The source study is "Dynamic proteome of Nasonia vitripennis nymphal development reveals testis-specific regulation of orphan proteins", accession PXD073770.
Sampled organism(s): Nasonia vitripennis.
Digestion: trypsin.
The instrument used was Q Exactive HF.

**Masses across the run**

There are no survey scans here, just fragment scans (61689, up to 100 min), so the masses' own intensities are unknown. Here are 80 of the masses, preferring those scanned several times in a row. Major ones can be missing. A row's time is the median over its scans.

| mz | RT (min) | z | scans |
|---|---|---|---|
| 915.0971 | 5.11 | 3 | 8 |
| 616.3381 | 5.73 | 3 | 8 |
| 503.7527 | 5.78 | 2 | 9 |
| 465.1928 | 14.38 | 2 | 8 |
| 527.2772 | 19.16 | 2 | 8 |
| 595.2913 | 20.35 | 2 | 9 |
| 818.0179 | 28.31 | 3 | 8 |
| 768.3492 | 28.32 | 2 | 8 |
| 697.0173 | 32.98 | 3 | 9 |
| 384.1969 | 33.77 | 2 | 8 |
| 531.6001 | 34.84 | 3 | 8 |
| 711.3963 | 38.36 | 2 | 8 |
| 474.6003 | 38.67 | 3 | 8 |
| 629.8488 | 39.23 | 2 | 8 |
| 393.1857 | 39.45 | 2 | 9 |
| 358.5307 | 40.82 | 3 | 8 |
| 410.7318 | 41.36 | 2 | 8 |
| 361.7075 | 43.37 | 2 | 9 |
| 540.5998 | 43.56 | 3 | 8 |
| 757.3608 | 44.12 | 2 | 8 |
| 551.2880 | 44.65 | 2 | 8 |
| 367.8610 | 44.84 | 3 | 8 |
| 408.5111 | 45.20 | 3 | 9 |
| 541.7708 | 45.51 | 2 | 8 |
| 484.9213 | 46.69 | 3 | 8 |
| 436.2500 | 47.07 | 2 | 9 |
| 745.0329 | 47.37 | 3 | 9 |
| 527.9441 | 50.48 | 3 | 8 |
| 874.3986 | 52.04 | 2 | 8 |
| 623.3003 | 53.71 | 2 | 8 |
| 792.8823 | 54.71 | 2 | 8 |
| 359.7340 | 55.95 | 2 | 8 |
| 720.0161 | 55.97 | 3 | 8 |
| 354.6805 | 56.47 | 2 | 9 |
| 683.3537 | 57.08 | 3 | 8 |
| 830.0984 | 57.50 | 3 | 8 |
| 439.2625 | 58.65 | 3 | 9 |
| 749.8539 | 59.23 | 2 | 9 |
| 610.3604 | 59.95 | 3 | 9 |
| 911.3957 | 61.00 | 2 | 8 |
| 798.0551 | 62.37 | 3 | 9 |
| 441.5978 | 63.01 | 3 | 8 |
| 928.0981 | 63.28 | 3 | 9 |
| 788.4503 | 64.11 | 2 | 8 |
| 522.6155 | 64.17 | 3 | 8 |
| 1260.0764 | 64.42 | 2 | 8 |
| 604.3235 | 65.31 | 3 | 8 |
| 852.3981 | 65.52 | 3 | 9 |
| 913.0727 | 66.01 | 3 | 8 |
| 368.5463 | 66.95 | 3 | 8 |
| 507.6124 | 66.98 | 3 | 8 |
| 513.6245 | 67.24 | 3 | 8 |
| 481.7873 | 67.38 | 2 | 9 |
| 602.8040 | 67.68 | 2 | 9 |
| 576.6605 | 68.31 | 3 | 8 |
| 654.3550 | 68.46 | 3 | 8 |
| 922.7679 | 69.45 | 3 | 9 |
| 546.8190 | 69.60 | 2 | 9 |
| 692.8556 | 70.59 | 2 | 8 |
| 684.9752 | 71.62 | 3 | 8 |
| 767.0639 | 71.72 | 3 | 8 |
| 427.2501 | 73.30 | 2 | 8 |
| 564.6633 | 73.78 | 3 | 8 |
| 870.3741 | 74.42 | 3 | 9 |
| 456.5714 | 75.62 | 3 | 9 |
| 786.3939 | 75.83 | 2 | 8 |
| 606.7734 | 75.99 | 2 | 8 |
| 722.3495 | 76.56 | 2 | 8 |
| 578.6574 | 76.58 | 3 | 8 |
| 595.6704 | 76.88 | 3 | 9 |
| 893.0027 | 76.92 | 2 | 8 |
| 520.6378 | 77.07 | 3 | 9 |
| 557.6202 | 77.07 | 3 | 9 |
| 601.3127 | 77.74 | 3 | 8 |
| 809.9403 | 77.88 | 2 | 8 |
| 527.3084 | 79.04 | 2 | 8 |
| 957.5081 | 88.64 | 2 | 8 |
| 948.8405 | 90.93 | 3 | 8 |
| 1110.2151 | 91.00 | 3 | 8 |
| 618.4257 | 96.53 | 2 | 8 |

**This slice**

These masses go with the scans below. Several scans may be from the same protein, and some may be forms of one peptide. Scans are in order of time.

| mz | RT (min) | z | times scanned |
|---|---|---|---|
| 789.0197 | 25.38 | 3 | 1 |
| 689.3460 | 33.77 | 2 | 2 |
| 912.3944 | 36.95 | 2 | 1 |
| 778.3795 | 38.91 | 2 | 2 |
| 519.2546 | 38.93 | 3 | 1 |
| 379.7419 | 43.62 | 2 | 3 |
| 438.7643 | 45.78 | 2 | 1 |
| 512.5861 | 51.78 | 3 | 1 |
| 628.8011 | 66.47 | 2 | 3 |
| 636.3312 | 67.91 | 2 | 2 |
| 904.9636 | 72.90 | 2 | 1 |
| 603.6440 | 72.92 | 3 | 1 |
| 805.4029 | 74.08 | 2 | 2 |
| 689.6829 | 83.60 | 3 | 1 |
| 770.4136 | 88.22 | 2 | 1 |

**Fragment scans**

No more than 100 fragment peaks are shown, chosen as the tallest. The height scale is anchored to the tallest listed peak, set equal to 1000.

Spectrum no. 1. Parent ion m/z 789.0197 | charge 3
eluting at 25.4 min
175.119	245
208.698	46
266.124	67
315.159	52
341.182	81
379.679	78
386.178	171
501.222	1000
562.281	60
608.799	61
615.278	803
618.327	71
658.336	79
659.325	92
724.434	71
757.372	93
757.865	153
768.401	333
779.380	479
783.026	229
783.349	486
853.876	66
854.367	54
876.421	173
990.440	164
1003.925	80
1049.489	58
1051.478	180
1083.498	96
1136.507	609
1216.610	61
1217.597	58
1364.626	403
Possible sequences:
1) RNDRSEQDLDSFNEGNQGQR 90%
Protein: Cytosolic purine 5'-nucleotidase (100121482, A0A7M7G6W2)
Explained peaks: 175.12 is y1 | 315.16 is b5++ | 379.68 is b6++ | 386.18 is b3 | 501.22 is b8++ | 615.28 is b10++ | 659.33 is y6 | 783.03 is p-H2O+++ | 783.35 is p-NH3+++ | 853.88 is b14++ | 990.44 is y17++ | 1049.49 is y9 | 1136.51 is y10 | 1364.63 is y12

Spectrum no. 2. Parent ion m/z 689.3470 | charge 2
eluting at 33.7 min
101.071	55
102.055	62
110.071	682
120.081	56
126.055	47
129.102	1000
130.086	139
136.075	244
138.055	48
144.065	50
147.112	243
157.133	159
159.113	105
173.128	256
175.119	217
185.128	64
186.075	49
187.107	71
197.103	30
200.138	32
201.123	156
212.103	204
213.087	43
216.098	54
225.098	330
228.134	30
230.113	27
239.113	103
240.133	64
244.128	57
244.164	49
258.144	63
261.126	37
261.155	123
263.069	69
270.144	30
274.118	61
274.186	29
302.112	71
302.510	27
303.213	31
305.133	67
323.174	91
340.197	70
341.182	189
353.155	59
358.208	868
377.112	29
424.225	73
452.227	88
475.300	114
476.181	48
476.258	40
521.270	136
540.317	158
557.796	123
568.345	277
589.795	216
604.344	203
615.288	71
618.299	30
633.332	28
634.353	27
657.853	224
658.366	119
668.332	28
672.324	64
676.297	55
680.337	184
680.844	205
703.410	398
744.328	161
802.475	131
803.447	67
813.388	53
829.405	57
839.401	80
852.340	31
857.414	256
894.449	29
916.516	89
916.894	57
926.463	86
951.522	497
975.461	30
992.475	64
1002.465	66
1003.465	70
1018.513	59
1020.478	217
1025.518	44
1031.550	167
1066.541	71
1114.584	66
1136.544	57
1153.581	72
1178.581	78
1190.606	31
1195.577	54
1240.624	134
Possible sequences:
1) HSQVYELYPNK 99%
Protein: Cytosolic purine 5'-nucleotidase (100121482, A0A7M7G6W2)
Explained peaks: 101.07 is imm(Q) | 102.06 is imm(E) | 110.07 is imm(H) | 129.10 is y1-H2O | 130.09 is y1-NH3 | 136.08 is imm(Y) | 147.11 is y1 | 197.10 is a2 | 225.10 is b2 | 244.13 is y2-NH3 | 261.16 is y2 | 340.20 is y3-H2O | 341.18 is y3-NH3 | 353.16 is b3 | 358.21 is y3 | 452.23 is b4 | 521.27 is y4 | 615.29 is b5 | 634.35 is y5 | 680.34 is p-H2O++ | 680.84 is p-H2O++ iso1 | 744.33 is b6 | 839.40 is b7-H2O | 857.41 is b7 | 926.46 is y7 | 992.48 is a8 | 1002.47 is b8-H2O | 1003.47 is b8-H2O iso1 | 1020.48 is b8 | 1025.52 is y8 | 1153.58 is y9 | 1240.62 is y10

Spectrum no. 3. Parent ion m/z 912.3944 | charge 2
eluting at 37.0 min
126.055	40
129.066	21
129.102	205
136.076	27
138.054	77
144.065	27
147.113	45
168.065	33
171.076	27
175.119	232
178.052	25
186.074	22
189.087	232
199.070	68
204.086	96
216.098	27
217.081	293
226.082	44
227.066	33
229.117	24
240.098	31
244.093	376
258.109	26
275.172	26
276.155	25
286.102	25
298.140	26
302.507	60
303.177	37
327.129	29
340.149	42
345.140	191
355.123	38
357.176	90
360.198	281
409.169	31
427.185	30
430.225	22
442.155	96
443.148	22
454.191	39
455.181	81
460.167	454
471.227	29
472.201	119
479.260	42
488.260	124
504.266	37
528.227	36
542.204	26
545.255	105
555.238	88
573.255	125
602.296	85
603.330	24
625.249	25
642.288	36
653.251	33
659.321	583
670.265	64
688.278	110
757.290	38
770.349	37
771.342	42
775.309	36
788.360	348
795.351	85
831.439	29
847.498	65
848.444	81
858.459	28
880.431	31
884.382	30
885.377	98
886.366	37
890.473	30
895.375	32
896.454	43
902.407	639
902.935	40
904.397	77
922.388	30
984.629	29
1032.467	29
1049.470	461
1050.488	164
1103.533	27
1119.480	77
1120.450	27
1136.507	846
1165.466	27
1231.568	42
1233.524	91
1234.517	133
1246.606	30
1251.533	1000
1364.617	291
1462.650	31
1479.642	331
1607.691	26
Compared with scan 1, this peptide measures about 541.26 Da lighter. Shared peaks include that scan's y1, y6, y9, y10 and y12.
Possible sequences:
1) SEQDLDSFNEGNQGQR 99%
Protein: Cytosolic purine 5'-nucleotidase (100121482, A0A7M7G6W2)
Explained peaks: 175.12 is y1 | 189.09 is a2 | 199.07 is b2-H2O | 216.10 is int. QD-CO | 217.08 is b2 | 229.12 is int. DL | 240.10 is int. EQ-H2O | 244.09 is int. QD | 258.11 is int. EQ | 303.18 is y2 | 327.13 is b3-H2O | 345.14 is b3 | 357.18 is int. QDL | 360.20 is y3 | 442.16 is b4-H2O | 460.17 is b4 | 471.23 is y4-NH3 | 472.20 is int. QDLD | 488.26 is y4 | 545.26 is a5 | 555.24 is b5-H2O | 573.26 is b5 | 602.30 is y5 | 642.29 is y6-NH3 | 659.32 is y6 | 670.27 is b6-H2O | 688.28 is b6 | 770.35 is y7-H2O | 771.34 is y7-NH3 | 775.31 is b7 | 788.36 is y7 | 795.35 is y14-H2O++ | 885.38 is y8-NH3 | 902.41 is y8 | 1049.47 is y9 | 1119.48 is y10-NH3 | 1136.51 is y10 | 1165.47 is b10 | 1233.52 is y11-H2O | 1234.52 is y11-NH3 | 1251.53 is y11 | 1364.62 is y12 | 1479.64 is y13 | 1607.69 is y14
Probable second peptide in the scan: DTSTTEPEEKNEEATNEEVVVEEK (3+, m/z 912.75): 147.11 is y1 | 276.16 is y2 | 504.27 is y4 | 603.33 is y5 | 831.44 is y7 | 1246.61 is y11

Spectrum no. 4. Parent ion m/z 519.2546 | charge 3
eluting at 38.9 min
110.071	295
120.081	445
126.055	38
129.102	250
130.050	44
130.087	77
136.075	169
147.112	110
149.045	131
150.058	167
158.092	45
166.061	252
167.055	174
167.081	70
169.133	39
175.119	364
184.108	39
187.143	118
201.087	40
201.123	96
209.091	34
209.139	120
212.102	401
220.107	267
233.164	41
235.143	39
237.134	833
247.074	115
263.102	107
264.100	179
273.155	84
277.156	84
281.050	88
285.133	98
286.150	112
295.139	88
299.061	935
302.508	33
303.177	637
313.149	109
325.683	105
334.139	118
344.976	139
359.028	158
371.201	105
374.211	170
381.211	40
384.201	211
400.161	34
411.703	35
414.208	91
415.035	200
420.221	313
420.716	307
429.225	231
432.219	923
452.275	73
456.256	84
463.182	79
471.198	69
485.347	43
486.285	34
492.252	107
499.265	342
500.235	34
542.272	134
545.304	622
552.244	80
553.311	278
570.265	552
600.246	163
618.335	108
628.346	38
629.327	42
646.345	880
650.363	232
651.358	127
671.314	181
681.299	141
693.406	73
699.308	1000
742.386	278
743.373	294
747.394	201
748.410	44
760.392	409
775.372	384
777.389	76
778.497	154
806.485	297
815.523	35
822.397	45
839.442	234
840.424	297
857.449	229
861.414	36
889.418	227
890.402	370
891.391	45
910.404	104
Possible sequences:
1) VHFDAEPNTLEQR 99%
Protein: Cytosolic purine 5'-nucleotidase (100121482, A0A7M7G6W2)
Explained peaks: 110.07 is imm(H) | 120.08 is imm(F) | 158.09 is y1-NH3 | 175.12 is y1 | 184.11 is int. PN-CO | 201.09 is int. AE | 209.14 is a2 | 212.10 is int. PN | 237.13 is b2 | 263.10 is int. FD | 273.16 is y4++ | 285.13 is int. HF | 286.15 is y2-NH3 | 295.14 is int. PNT-H2O | 303.18 is y2 | 313.15 is int. PNT | 334.14 is int. FDA | 384.20 is b3 | 400.16 is int. HFD | 414.21 is y3-H2O | 420.22 is y7-H2O++ | 420.72 is y7-NH3++ | 429.23 is y7++ | 432.22 is y3 | 463.18 is int. FDAE | 471.20 is int. HFDA | 542.27 is a5 | 545.30 is y4 | 570.27 is b5 | 628.35 is y5-H2O | 629.33 is y5-NH3 | 646.35 is y5 | 671.31 is a6 | 681.30 is b6-H2O | 699.31 is b6 | 742.39 is y6-H2O | 743.37 is y6-NH3 | 760.39 is y6 | 839.44 is y7-H2O | 840.42 is y7-NH3 | 857.45 is y7 | 910.40 is b8
Probable second peptide in the scan: GPTARPILPPPPPSR (3+, m/z 518.30): 456.26 is y4 | 553.31 is y5 | 650.36 is y6 | 693.41 is b7 | 806.49 is b8

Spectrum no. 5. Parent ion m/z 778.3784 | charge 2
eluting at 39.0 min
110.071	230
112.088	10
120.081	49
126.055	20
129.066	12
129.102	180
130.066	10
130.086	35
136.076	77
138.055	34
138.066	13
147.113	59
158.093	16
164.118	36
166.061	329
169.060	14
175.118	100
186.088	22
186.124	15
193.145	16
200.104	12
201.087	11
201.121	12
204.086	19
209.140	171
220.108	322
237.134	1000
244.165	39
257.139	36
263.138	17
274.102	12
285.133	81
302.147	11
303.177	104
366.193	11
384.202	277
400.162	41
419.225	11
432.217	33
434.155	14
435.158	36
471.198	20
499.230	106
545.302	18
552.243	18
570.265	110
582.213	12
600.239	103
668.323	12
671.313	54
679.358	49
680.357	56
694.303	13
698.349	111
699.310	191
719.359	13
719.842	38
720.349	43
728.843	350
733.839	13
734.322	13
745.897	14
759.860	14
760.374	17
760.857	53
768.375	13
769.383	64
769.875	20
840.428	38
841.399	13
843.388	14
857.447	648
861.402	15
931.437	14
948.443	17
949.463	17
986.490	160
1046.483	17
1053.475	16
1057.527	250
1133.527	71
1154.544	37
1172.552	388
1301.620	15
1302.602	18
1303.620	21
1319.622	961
The same neutral mass as scan 4, in a different charge state and at about the same time. The peaks in common include scan 4's b3, b5, b6, y1, y2, y3, y4 and y7.
Possible sequences:
1) VHFDAEPNTLEQR 99%
Protein: Cytosolic purine 5'-nucleotidase (100121482, A0A7M7G6W2)
Explained peaks: 110.07 is imm(H) | 112.09 is imm(R-NH3) | 120.08 is imm(F) | 158.09 is y1-NH3 | 175.12 is y1 | 201.09 is int. AE | 209.14 is a2 | 237.13 is b2 | 257.14 is int. HF-CO | 285.13 is int. HF | 303.18 is y2 | 366.19 is b3-H2O | 384.20 is b3 | 400.16 is int. HFD | 432.22 is y3 | 471.20 is int. HFDA | 499.23 is b4 | 545.30 is y4 | 570.27 is b5 | 671.31 is a6 | 699.31 is b6 | 719.84 is y12-H2O++ | 720.35 is y12-H2O++ iso1 | 728.84 is y12++ | 840.43 is y7-NH3 | 857.45 is y7 | 986.49 is y8 | 1057.53 is y9 | 1154.54 is y10-H2O | 1172.55 is y10 | 1301.62 is y11-H2O | 1302.60 is y11-NH3 | 1319.62 is y11

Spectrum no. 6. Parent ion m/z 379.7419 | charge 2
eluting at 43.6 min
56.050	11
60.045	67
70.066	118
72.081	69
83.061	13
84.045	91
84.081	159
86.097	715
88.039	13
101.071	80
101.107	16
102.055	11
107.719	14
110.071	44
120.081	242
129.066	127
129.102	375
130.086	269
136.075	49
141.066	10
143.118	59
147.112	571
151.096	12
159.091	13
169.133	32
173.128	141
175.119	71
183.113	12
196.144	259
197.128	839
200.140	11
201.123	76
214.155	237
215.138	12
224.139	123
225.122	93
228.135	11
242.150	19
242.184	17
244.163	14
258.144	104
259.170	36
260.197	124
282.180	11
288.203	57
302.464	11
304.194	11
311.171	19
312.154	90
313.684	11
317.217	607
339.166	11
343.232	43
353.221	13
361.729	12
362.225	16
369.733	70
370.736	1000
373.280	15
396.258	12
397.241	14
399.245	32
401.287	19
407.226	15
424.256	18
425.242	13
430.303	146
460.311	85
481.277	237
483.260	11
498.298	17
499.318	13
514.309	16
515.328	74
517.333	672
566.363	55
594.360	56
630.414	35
Possible sequences:
1) QISLGLK 98%
Protein: Cytosolic purine 5'-nucleotidase (100121482, A0A7M7G6W2)
Explained peaks: 60.05 is imm(S) | 84.05 is imm(Q-NH3) | 84.08 is imm(K-NH3) | 86.10 is imm(L/I) | 101.07 is a1 | 101.11 is imm(K) | 129.10 is y1-H2O | 130.09 is y1-NH3 | 147.11 is y1 | 173.13 is int. IS-CO | 183.11 is int. IS-H2O | 201.12 is int. IS | 214.16 is a2 | 224.14 is b2-H2O | 225.12 is b2-NH3 | 242.15 is b2 | 242.18 is y2-H2O | 258.14 is int. SLG | 259.17 is y5++ | 260.20 is y2 | 311.17 is b3-H2O | 312.15 is b3-NH3 | 317.22 is y3 | 370.74 is p-H2O++ | 424.26 is b4-H2O | 425.24 is b4-NH3 | 430.30 is y4 | 481.28 is b5-H2O | 499.32 is y5-H2O | 517.33 is y5 | 594.36 is b6-H2O | 630.41 is y6

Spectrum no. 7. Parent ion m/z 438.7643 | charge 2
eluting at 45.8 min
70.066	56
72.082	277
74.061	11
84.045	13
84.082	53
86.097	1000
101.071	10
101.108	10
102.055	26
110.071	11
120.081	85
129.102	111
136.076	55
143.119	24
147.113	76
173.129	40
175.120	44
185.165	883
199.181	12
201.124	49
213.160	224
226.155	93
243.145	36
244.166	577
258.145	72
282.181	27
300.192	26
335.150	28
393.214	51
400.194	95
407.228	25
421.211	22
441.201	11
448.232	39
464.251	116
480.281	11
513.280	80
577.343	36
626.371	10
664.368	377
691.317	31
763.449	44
Possible sequences:
1) LVSLGYPK 99%
Protein: Cytosolic purine 5'-nucleotidase (100121482, A0A7M7G6W2)
Explained peaks: 70.07 is imm(P) | 72.08 is imm(V) | 84.08 is imm(K-NH3) | 86.10 is imm(L/I) | 101.11 is imm(K) | 129.10 is y1-H2O | 136.08 is imm(Y) | 147.11 is y1 | 173.13 is int. SL-CO | 185.17 is a2 | 201.12 is int. SL | 213.16 is b2 | 226.16 is y2-H2O | 244.17 is y2 | 258.15 is int. SLG | 282.18 is b3-H2O | 300.19 is b3 | 407.23 is y3 | 421.21 is int. SLGY | 464.25 is y4 | 664.37 is y6
Probable second peptide in the scan: RQDILNELC(cam)R (3+, m/z 439.56): 175.12 is y1 | 335.15 is y2 | 400.19 is b3 | 448.23 is y3 | 513.28 is b4 | 691.32 is y5

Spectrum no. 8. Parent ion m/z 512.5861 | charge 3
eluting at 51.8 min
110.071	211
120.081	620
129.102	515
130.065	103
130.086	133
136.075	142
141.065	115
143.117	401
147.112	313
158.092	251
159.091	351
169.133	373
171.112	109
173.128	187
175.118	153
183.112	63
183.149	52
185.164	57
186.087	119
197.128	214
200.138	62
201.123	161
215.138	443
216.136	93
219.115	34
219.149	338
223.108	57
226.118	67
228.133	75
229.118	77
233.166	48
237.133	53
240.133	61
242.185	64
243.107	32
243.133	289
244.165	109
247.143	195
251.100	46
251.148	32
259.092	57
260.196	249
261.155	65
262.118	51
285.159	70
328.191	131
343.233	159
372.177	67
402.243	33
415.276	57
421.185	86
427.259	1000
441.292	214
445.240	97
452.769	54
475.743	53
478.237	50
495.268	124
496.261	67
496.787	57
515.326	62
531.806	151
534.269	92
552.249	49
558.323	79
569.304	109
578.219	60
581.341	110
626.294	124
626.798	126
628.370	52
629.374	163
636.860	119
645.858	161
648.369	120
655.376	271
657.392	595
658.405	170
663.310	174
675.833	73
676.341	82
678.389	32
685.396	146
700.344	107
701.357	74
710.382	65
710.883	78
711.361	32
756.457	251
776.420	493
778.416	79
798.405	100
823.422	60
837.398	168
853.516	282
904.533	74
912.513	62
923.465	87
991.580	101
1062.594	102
Possible sequences:
1) NAVDWIHMHGDLK 99%
Protein: Cytosolic purine 5'-nucleotidase (100121482, A0A7M7G6W2)
Explained peaks: 110.07 is imm(H) | 129.10 is y1-H2O | 130.09 is y1-NH3 | 147.11 is y1 | 158.09 is a2 | 159.09 is imm(W) | 186.09 is b2 | 242.19 is y2-H2O | 260.20 is y2 | 285.16 is b3 | 475.74 is y8++ | 569.30 is y5 | 626.29 is y10++ | 626.80 is y10++ iso1 | 675.83 is y11++ | 700.34 is y6 | 711.36 is y12++ | 837.40 is y7
Probable second peptide in the scan: LEEVASKFNLQVR (3+, m/z 511.62): 175.12 is y1 | 243.13 is b2 | 372.18 is b3 | 402.24 is y3 | 515.33 is y4 | 629.37 is y5 | 904.53 is y7

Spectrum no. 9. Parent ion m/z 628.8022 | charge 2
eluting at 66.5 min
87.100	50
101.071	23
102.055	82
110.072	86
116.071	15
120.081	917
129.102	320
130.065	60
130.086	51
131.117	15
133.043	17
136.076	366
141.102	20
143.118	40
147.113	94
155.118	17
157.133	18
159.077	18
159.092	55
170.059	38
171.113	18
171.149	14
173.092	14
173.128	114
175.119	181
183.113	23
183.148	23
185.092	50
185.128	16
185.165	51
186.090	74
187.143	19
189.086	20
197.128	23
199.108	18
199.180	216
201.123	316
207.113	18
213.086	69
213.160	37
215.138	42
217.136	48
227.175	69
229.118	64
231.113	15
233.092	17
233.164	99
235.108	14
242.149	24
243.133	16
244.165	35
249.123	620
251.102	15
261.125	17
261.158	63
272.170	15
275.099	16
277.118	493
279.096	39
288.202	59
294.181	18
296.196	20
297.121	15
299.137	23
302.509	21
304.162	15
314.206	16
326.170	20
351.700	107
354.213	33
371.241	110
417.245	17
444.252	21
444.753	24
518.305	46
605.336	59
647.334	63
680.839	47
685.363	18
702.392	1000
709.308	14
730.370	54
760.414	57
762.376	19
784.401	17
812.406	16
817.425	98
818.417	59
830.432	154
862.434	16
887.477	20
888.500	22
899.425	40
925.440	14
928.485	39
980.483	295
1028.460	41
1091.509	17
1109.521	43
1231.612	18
Possible sequences:
1) FEYDPSFPVR 99%
Protein: Cytosolic purine 5'-nucleotidase (100121482, A0A7M7G6W2)
Explained peaks: 102.06 is imm(E) | 120.08 is imm(F) | 136.08 is imm(Y) | 175.12 is y1 | 185.09 is int. PS | 197.13 is int. PV | 207.11 is int. SF-CO | 213.09 is int. DP | 235.11 is int. SF | 249.12 is a2 | 251.10 is int. YD-CO | 277.12 is b2 | 279.10 is int. YD | 351.70 is y6++ | 354.21 is y3-NH3 | 371.24 is y3 | 518.31 is y4 | 605.34 is y5 | 685.36 is y6-NH3 | 702.39 is y6 | 817.43 is y7 | 980.48 is y8 | 1091.51 is y9-H2O | 1109.52 is y9

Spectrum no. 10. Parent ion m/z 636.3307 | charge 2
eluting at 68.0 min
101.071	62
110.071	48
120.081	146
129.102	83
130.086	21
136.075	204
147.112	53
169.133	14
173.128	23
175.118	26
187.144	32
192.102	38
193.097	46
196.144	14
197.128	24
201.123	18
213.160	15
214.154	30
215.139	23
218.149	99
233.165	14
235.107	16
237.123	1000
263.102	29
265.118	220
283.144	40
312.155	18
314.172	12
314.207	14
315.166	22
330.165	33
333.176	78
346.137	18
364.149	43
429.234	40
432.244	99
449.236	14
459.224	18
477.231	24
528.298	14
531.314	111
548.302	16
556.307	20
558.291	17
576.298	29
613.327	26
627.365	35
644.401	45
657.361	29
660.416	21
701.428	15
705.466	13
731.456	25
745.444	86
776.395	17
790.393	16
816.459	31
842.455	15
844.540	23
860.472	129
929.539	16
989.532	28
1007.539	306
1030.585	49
Possible sequences:
1) TYFDTIVVDAK 99%
Protein: Cytosolic purine 5'-nucleotidase (100121482, A0A7M7G6W2)
Explained peaks: 120.08 is imm(F) | 129.10 is y1-H2O | 130.09 is y1-NH3 | 136.08 is imm(Y) | 147.11 is y1 | 187.14 is int. TI-CO | 197.13 is int. TI-H2O | 201.12 is y2-NH3 | 213.16 is int. IV | 215.14 is int. TI | 218.15 is y2 | 235.11 is int. FD-CO | 237.12 is a2 | 263.10 is int. FD | 265.12 is b2 | 312.16 is int. DTI-H2O | 314.17 is int. VVD | 314.21 is int. TIV | 315.17 is y3-H2O | 330.17 is int. DTI | 333.18 is y3 | 346.14 is int. FDT-H2O | 364.15 is int. FDT | 429.23 is int. DTIV | 432.24 is y4 | 477.23 is int. FDTI | 531.31 is y5 | 627.37 is y6-NH3 | 644.40 is y6 | 745.44 is y7 | 842.46 is y8-H2O | 860.47 is y8 | 989.53 is y9-H2O | 1007.54 is y9

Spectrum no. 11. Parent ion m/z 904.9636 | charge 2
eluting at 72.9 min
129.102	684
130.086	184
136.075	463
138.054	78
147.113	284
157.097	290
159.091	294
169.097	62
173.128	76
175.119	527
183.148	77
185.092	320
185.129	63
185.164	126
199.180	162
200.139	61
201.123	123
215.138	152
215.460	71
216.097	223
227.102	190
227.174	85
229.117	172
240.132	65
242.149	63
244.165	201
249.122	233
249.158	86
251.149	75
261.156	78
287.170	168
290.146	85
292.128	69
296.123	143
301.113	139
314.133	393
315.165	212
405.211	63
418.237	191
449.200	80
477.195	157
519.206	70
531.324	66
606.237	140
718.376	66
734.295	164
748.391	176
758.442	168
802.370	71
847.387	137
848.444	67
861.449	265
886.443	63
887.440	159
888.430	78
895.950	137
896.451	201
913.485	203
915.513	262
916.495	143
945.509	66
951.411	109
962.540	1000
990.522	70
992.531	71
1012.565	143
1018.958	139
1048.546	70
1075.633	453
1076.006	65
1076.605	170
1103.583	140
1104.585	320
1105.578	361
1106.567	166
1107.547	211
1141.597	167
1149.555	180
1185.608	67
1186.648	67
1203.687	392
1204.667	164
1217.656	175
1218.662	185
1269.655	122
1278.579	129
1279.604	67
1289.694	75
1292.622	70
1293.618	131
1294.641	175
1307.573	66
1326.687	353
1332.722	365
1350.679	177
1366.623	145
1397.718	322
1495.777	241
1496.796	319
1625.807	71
Possible sequences:
1) SPEYEQLGFNLLKDR 99%
Protein: Cytosolic purine 5'-nucleotidase (100121482, A0A7M7G6W2)
Explained peaks: 136.08 is imm(Y) | 157.10 is a2 | 175.12 is y1 | 185.09 is b2 | 290.15 is y2 | 296.12 is b3-H2O | 314.13 is b3 | 418.24 is y3 | 449.20 is a4 | 477.20 is b4 | 519.21 is int. PEYE | 531.32 is y4 | 606.24 is b5 | 734.30 is b6 | 748.39 is y12++ | 758.44 is y6 | 847.39 is b7 | 861.45 is y14++ | 895.95 is p-H2O++ | 896.45 is p-NH3++ | 945.51 is y8-NH3 | 962.54 is y8 | 1075.63 is y9 | 1186.65 is y10-NH3 | 1203.69 is y10 | 1278.58 is b11 | 1332.72 is y11 | 1495.78 is y12

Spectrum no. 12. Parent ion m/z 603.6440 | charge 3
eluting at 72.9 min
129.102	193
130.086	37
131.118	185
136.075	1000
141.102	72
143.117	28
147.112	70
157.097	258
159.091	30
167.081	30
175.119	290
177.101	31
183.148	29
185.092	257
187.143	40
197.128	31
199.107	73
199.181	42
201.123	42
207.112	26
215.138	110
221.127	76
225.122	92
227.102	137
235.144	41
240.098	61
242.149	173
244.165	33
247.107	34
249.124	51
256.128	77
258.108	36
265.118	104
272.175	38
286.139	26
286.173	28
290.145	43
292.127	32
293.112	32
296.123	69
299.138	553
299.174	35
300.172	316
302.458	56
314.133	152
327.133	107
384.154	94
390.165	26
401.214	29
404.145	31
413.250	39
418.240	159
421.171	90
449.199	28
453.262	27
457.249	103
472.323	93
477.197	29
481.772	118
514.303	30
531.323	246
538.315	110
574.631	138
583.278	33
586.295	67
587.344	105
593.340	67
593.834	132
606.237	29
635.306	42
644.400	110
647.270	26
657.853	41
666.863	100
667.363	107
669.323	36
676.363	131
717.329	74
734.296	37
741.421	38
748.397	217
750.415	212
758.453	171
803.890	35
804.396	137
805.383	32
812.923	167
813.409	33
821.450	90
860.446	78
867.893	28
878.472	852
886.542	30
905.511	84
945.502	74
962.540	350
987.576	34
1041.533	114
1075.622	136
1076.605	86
The same neutral mass as scan 11, in a different charge state and at about the same time. The peaks in common include that scan's y1, y2, y3, y4, y6, y8, y9 and y12++.
Possible sequences:
1) SPEYEQLGFNLLKDR 99%
Protein: Cytosolic purine 5'-nucleotidase (100121482, A0A7M7G6W2)
Explained peaks: 136.08 is imm(Y) | 157.10 is a2 | 167.08 is b2-H2O | 175.12 is y1 | 185.09 is b2 | 199.11 is int. PE-CO | 227.10 is int. PE | 240.10 is int. EQ-H2O | 242.15 is int. QL | 258.11 is int. EQ | 265.12 is int. EY-CO | 286.14 is a3 | 290.15 is y2 | 293.11 is int. EY | 296.12 is b3-H2O | 314.13 is b3 | 390.17 is int. PEY | 401.21 is y3-NH3 | 418.24 is y3 | 421.17 is int. YEQ | 449.20 is a4 | 453.26 is y7++ | 477.20 is b4 | 481.77 is y8++ | 514.30 is y4-NH3 | 531.32 is y4 | 538.32 is y9++ | 574.63 is y14+++ | 593.34 is y10-H2O++ | 593.83 is y10-NH3++ | 606.24 is b5 | 644.40 is y5 | 657.85 is y11-H2O++ | 666.86 is y11++ | 667.36 is y11++ iso1 | 734.30 is b6 | 741.42 is y6-NH3 | 748.40 is y12++ | 758.45 is y6 | 804.40 is y13-NH3++ | 812.92 is y13++ | 905.51 is y7 | 945.50 is y8-NH3 | 962.54 is y8 | 1075.62 is y9
Probable second peptide in the scan: KGEEIFGVFSMEPNAR (3+, m/z 604.29): 457.25 is y4 | 586.30 is y5 | 717.33 is y6 | 860.45 is b8

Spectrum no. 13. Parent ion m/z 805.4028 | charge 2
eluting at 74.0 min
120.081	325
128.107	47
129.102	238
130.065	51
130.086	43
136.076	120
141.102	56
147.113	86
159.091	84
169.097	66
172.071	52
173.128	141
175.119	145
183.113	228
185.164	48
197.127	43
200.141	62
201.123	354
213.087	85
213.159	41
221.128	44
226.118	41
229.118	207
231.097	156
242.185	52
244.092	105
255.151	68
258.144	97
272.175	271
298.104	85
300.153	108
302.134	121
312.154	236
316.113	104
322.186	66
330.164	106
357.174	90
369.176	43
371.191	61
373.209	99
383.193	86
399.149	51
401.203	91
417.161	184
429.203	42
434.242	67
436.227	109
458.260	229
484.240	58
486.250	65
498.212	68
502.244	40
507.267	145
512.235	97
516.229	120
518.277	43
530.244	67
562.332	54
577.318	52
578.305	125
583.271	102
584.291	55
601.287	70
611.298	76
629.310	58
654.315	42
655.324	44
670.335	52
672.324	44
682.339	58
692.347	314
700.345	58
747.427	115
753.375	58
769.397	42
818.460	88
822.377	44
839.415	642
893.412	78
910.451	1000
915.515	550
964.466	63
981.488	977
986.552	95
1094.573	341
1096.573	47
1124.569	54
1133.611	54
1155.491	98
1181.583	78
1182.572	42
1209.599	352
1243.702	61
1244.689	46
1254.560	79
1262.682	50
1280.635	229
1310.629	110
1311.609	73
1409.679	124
Possible sequences:
1) VTEADLAAFNAANFR 99%
Protein: Cytosolic purine 5'-nucleotidase (100121482, A0A7M7G6W2)
Explained peaks: 120.08 is imm(F) | 173.13 is a2 | 175.12 is y1 | 183.11 is b2-H2O | 201.12 is b2 | 213.09 is int. TE-H2O | 229.12 is int. DL | 231.10 is int. TE | 298.10 is int. EAD-H2O | 300.15 is int. ADL | 302.13 is int. TEA | 312.15 is b3-H2O | 316.11 is int. EAD | 322.19 is y2 | 330.16 is b3 | 371.19 is int. ADLA | 373.21 is a4 | 383.19 is b4-H2O | 401.20 is b4 | 417.16 is int. TEAD | 436.23 is y3 | 507.27 is y4 | 516.23 is b5 | 578.31 is y5 | 611.30 is b6-H2O | 629.31 is b6 | 682.34 is b7-H2O | 692.35 is y6 | 700.35 is b7 | 753.38 is b8-H2O | 839.42 is y7 | 910.45 is y8 | 964.47 is y9-NH3 | 981.49 is y9 | 1094.57 is y10 | 1209.60 is y11 | 1280.64 is y12 | 1409.68 is y13

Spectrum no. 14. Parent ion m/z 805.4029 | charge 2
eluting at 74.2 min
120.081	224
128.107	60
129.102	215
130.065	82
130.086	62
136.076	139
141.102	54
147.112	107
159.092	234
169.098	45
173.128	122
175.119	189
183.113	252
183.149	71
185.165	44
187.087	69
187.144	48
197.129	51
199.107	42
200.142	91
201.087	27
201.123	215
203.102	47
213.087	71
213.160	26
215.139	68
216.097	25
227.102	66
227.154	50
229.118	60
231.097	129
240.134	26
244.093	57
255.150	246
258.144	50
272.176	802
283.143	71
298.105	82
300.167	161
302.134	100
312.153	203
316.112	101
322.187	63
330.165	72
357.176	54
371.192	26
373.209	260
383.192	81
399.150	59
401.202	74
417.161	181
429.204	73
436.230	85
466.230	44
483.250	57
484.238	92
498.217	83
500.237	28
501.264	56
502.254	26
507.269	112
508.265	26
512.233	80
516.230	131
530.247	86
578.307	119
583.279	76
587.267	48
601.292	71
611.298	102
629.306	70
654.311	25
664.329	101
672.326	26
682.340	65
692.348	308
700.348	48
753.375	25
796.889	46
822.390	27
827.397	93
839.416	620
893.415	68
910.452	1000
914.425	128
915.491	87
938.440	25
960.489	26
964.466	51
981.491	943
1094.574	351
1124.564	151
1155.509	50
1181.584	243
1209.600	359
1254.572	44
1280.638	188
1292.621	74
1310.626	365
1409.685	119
Same precursor as scan 13 and at about the same time. Recurring here: scan 13's y6, y7, y8, y9, y10, y11, y12 and y13.
Possible sequences:
1) VTEADLAAFNAANFR 99%
Protein: Cytosolic purine 5'-nucleotidase (100121482, A0A7M7G6W2)
Explained peaks: 120.08 is imm(F) | 173.13 is a2 | 175.12 is y1 | 183.11 is b2-H2O | 201.09 is int. EA | 201.12 is b2 | 203.10 is int. TE-CO | 213.09 is int. TE-H2O | 229.12 is int. DL | 231.10 is int. TE | 298.11 is int. EAD-H2O | 302.13 is int. TEA | 312.15 is b3-H2O | 316.11 is int. EAD | 322.19 is y2 | 330.17 is b3 | 371.19 is int. ADLA | 373.21 is a4 | 383.19 is b4-H2O | 401.20 is b4 | 417.16 is int. TEAD | 436.23 is y3 | 498.22 is b5-H2O | 507.27 is y4 | 516.23 is b5 | 578.31 is y5 | 611.30 is b6-H2O | 682.34 is b7-H2O | 692.35 is y6 | 700.35 is b7 | 753.38 is b8-H2O | 796.89 is p-NH3++ | 822.39 is y7-NH3 | 839.42 is y7 | 910.45 is y8 | 964.47 is y9-NH3 | 981.49 is y9 | 1094.57 is y10 | 1209.60 is y11 | 1280.64 is y12 | 1409.69 is y13

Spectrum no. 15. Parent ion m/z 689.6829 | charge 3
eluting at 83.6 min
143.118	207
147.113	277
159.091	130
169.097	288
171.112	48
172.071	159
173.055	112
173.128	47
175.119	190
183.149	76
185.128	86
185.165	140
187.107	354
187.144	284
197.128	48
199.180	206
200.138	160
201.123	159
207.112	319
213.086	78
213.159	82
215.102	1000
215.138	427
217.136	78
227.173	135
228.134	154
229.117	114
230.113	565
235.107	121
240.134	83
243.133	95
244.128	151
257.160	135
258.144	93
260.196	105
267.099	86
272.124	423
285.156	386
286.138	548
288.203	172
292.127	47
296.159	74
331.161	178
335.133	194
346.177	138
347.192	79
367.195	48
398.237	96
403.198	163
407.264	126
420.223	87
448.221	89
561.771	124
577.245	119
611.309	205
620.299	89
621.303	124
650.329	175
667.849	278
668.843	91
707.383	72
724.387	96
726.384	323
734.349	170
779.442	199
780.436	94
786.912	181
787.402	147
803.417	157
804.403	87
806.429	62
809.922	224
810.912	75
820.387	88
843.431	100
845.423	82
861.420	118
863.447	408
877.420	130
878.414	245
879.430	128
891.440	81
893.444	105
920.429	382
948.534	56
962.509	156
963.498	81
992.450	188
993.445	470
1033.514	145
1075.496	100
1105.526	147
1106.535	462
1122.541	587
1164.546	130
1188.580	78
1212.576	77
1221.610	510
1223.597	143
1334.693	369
Possible sequences:
1) VDAYGNILVC(cam)VHGFDFLK 99%
Protein: Cytosolic purine 5'-nucleotidase (100121482, A0A7M7G6W2)
Explained peaks: 147.11 is y1 | 187.11 is a2 | 215.10 is b2 | 258.14 is a3 | 260.20 is y2 | 285.16 is int. GNI | 286.14 is b3 | 292.13 is int. AYG | 335.13 is int. YGN | 398.24 is int. GNIL | 407.26 is y3 | 448.22 is int. YGNI | 561.77 is y9++ | 611.31 is y10++ | 667.85 is y11++ | 724.39 is y12++ | 726.38 is y6 | 809.92 is y14++ | 845.42 is y7-H2O | 863.45 is y7 | 962.51 is y8 | 1105.53 is b10 | 1122.54 is y9 | 1221.61 is y10 | 1334.69 is y11
Probable second peptide in the scan: DGVIDWASWAEK (2+, m/z 688.83): 173.06 is b2 | 272.12 is b3 | 347.19 is y3 | 620.30 is y5 | 877.42 is y7 | 992.45 is y8

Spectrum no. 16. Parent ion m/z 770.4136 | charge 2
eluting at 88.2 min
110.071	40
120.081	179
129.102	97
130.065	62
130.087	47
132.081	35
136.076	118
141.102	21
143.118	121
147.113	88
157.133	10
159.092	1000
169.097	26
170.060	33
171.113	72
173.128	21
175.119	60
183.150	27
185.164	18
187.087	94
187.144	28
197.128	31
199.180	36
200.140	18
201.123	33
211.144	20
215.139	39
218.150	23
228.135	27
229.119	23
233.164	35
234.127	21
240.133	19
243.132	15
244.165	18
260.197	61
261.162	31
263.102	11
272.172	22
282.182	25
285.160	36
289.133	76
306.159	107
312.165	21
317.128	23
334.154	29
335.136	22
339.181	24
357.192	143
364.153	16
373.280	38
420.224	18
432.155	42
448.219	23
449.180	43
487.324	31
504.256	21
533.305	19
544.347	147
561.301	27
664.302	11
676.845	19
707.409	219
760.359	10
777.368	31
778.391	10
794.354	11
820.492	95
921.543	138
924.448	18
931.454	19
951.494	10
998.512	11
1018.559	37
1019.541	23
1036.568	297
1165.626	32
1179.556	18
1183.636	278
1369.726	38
Possible sequences:
1) GLWFDTLYGNLLK 99%
Protein: Cytosolic purine 5'-nucleotidase (100121482, A0A7M7G6W2)
Explained peaks: 120.08 is imm(F) | 129.10 is y1-H2O | 130.09 is y1-NH3 | 136.08 is imm(Y) | 143.12 is a2 | 147.11 is y1 | 159.09 is imm(W) | 171.11 is b2 | 187.14 is int. TL-CO | 197.13 is int. TL-H2O | 200.14 is int. NL-CO | 215.14 is int. TL | 228.14 is int. NL | 260.20 is y2 | 263.10 is int. FD | 306.16 is int. WF-CO | 334.15 is int. WF | 335.14 is int. YGN | 339.18 is b3-H2O | 357.19 is b3 | 364.15 is int. FDT | 373.28 is y3 | 448.22 is int. LYGN | 449.18 is int. WFD | 487.32 is y4 | 504.26 is b4 | 544.35 is y5 | 676.85 is y11-NH3++ | 707.41 is y6 | 820.49 is y7 | 921.54 is y8 | 1018.56 is y9-H2O | 1019.54 is y9-NH3 | 1036.57 is y9 | 1165.63 is y10-H2O | 1183.64 is y10 | 1369.73 is y11

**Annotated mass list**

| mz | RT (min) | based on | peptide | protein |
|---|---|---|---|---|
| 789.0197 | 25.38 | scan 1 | RNDRSEQDLDSFNEGNQGQR | Cytosolic purine 5'-nucleotidase (A0A7M7G6W2) |
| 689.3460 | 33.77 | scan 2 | HSQVYELYPNK | Cytosolic purine 5'-nucleotidase (A0A7M7G6W2) |
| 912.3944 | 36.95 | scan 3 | SEQDLDSFNEGNQGQR | Cytosolic purine 5'-nucleotidase (A0A7M7G6W2) |
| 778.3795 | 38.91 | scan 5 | VHFDAEPNTLEQR | Cytosolic purine 5'-nucleotidase (A0A7M7G6W2) |
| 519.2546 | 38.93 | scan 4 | VHFDAEPNTLEQR | Cytosolic purine 5'-nucleotidase (A0A7M7G6W2) |
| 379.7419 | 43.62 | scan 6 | QISLGLK | Cytosolic purine 5'-nucleotidase (A0A7M7G6W2) |
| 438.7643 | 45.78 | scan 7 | LVSLGYPK | Cytosolic purine 5'-nucleotidase (A0A7M7G6W2) |
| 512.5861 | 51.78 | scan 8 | NAVDWIHMHGDLK | Cytosolic purine 5'-nucleotidase (A0A7M7G6W2) |
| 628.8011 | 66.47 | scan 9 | FEYDPSFPVR | Cytosolic purine 5'-nucleotidase (A0A7M7G6W2) |
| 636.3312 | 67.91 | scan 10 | TYFDTIVVDAK | Cytosolic purine 5'-nucleotidase (A0A7M7G6W2) |
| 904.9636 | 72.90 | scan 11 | SPEYEQLGFNLLKDR | Cytosolic purine 5'-nucleotidase (A0A7M7G6W2) |
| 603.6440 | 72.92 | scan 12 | SPEYEQLGFNLLKDR | Cytosolic purine 5'-nucleotidase (A0A7M7G6W2) |
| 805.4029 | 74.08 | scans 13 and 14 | VTEADLAAFNAANFR | Cytosolic purine 5'-nucleotidase (A0A7M7G6W2) |
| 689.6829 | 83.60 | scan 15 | VDAYGNILVC(cam)VHGFDFLK | Cytosolic purine 5'-nucleotidase (A0A7M7G6W2) |
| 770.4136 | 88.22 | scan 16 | GLWFDTLYGNLLK | Cytosolic purine 5'-nucleotidase (A0A7M7G6W2) |

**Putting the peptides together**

- Scans 1, 2, 3, 4, 5, 6, 7, 8, 9, 10, 11, 12, 13, 14, 15 and 16: 13 peptides of Cytosolic purine 5'-nucleotidase (100121482, A0A7M7G6W2). These scans cover residues 7-34, 42-68, 105-127, 132-183, 247-259 and 326-336 of its 635 residues.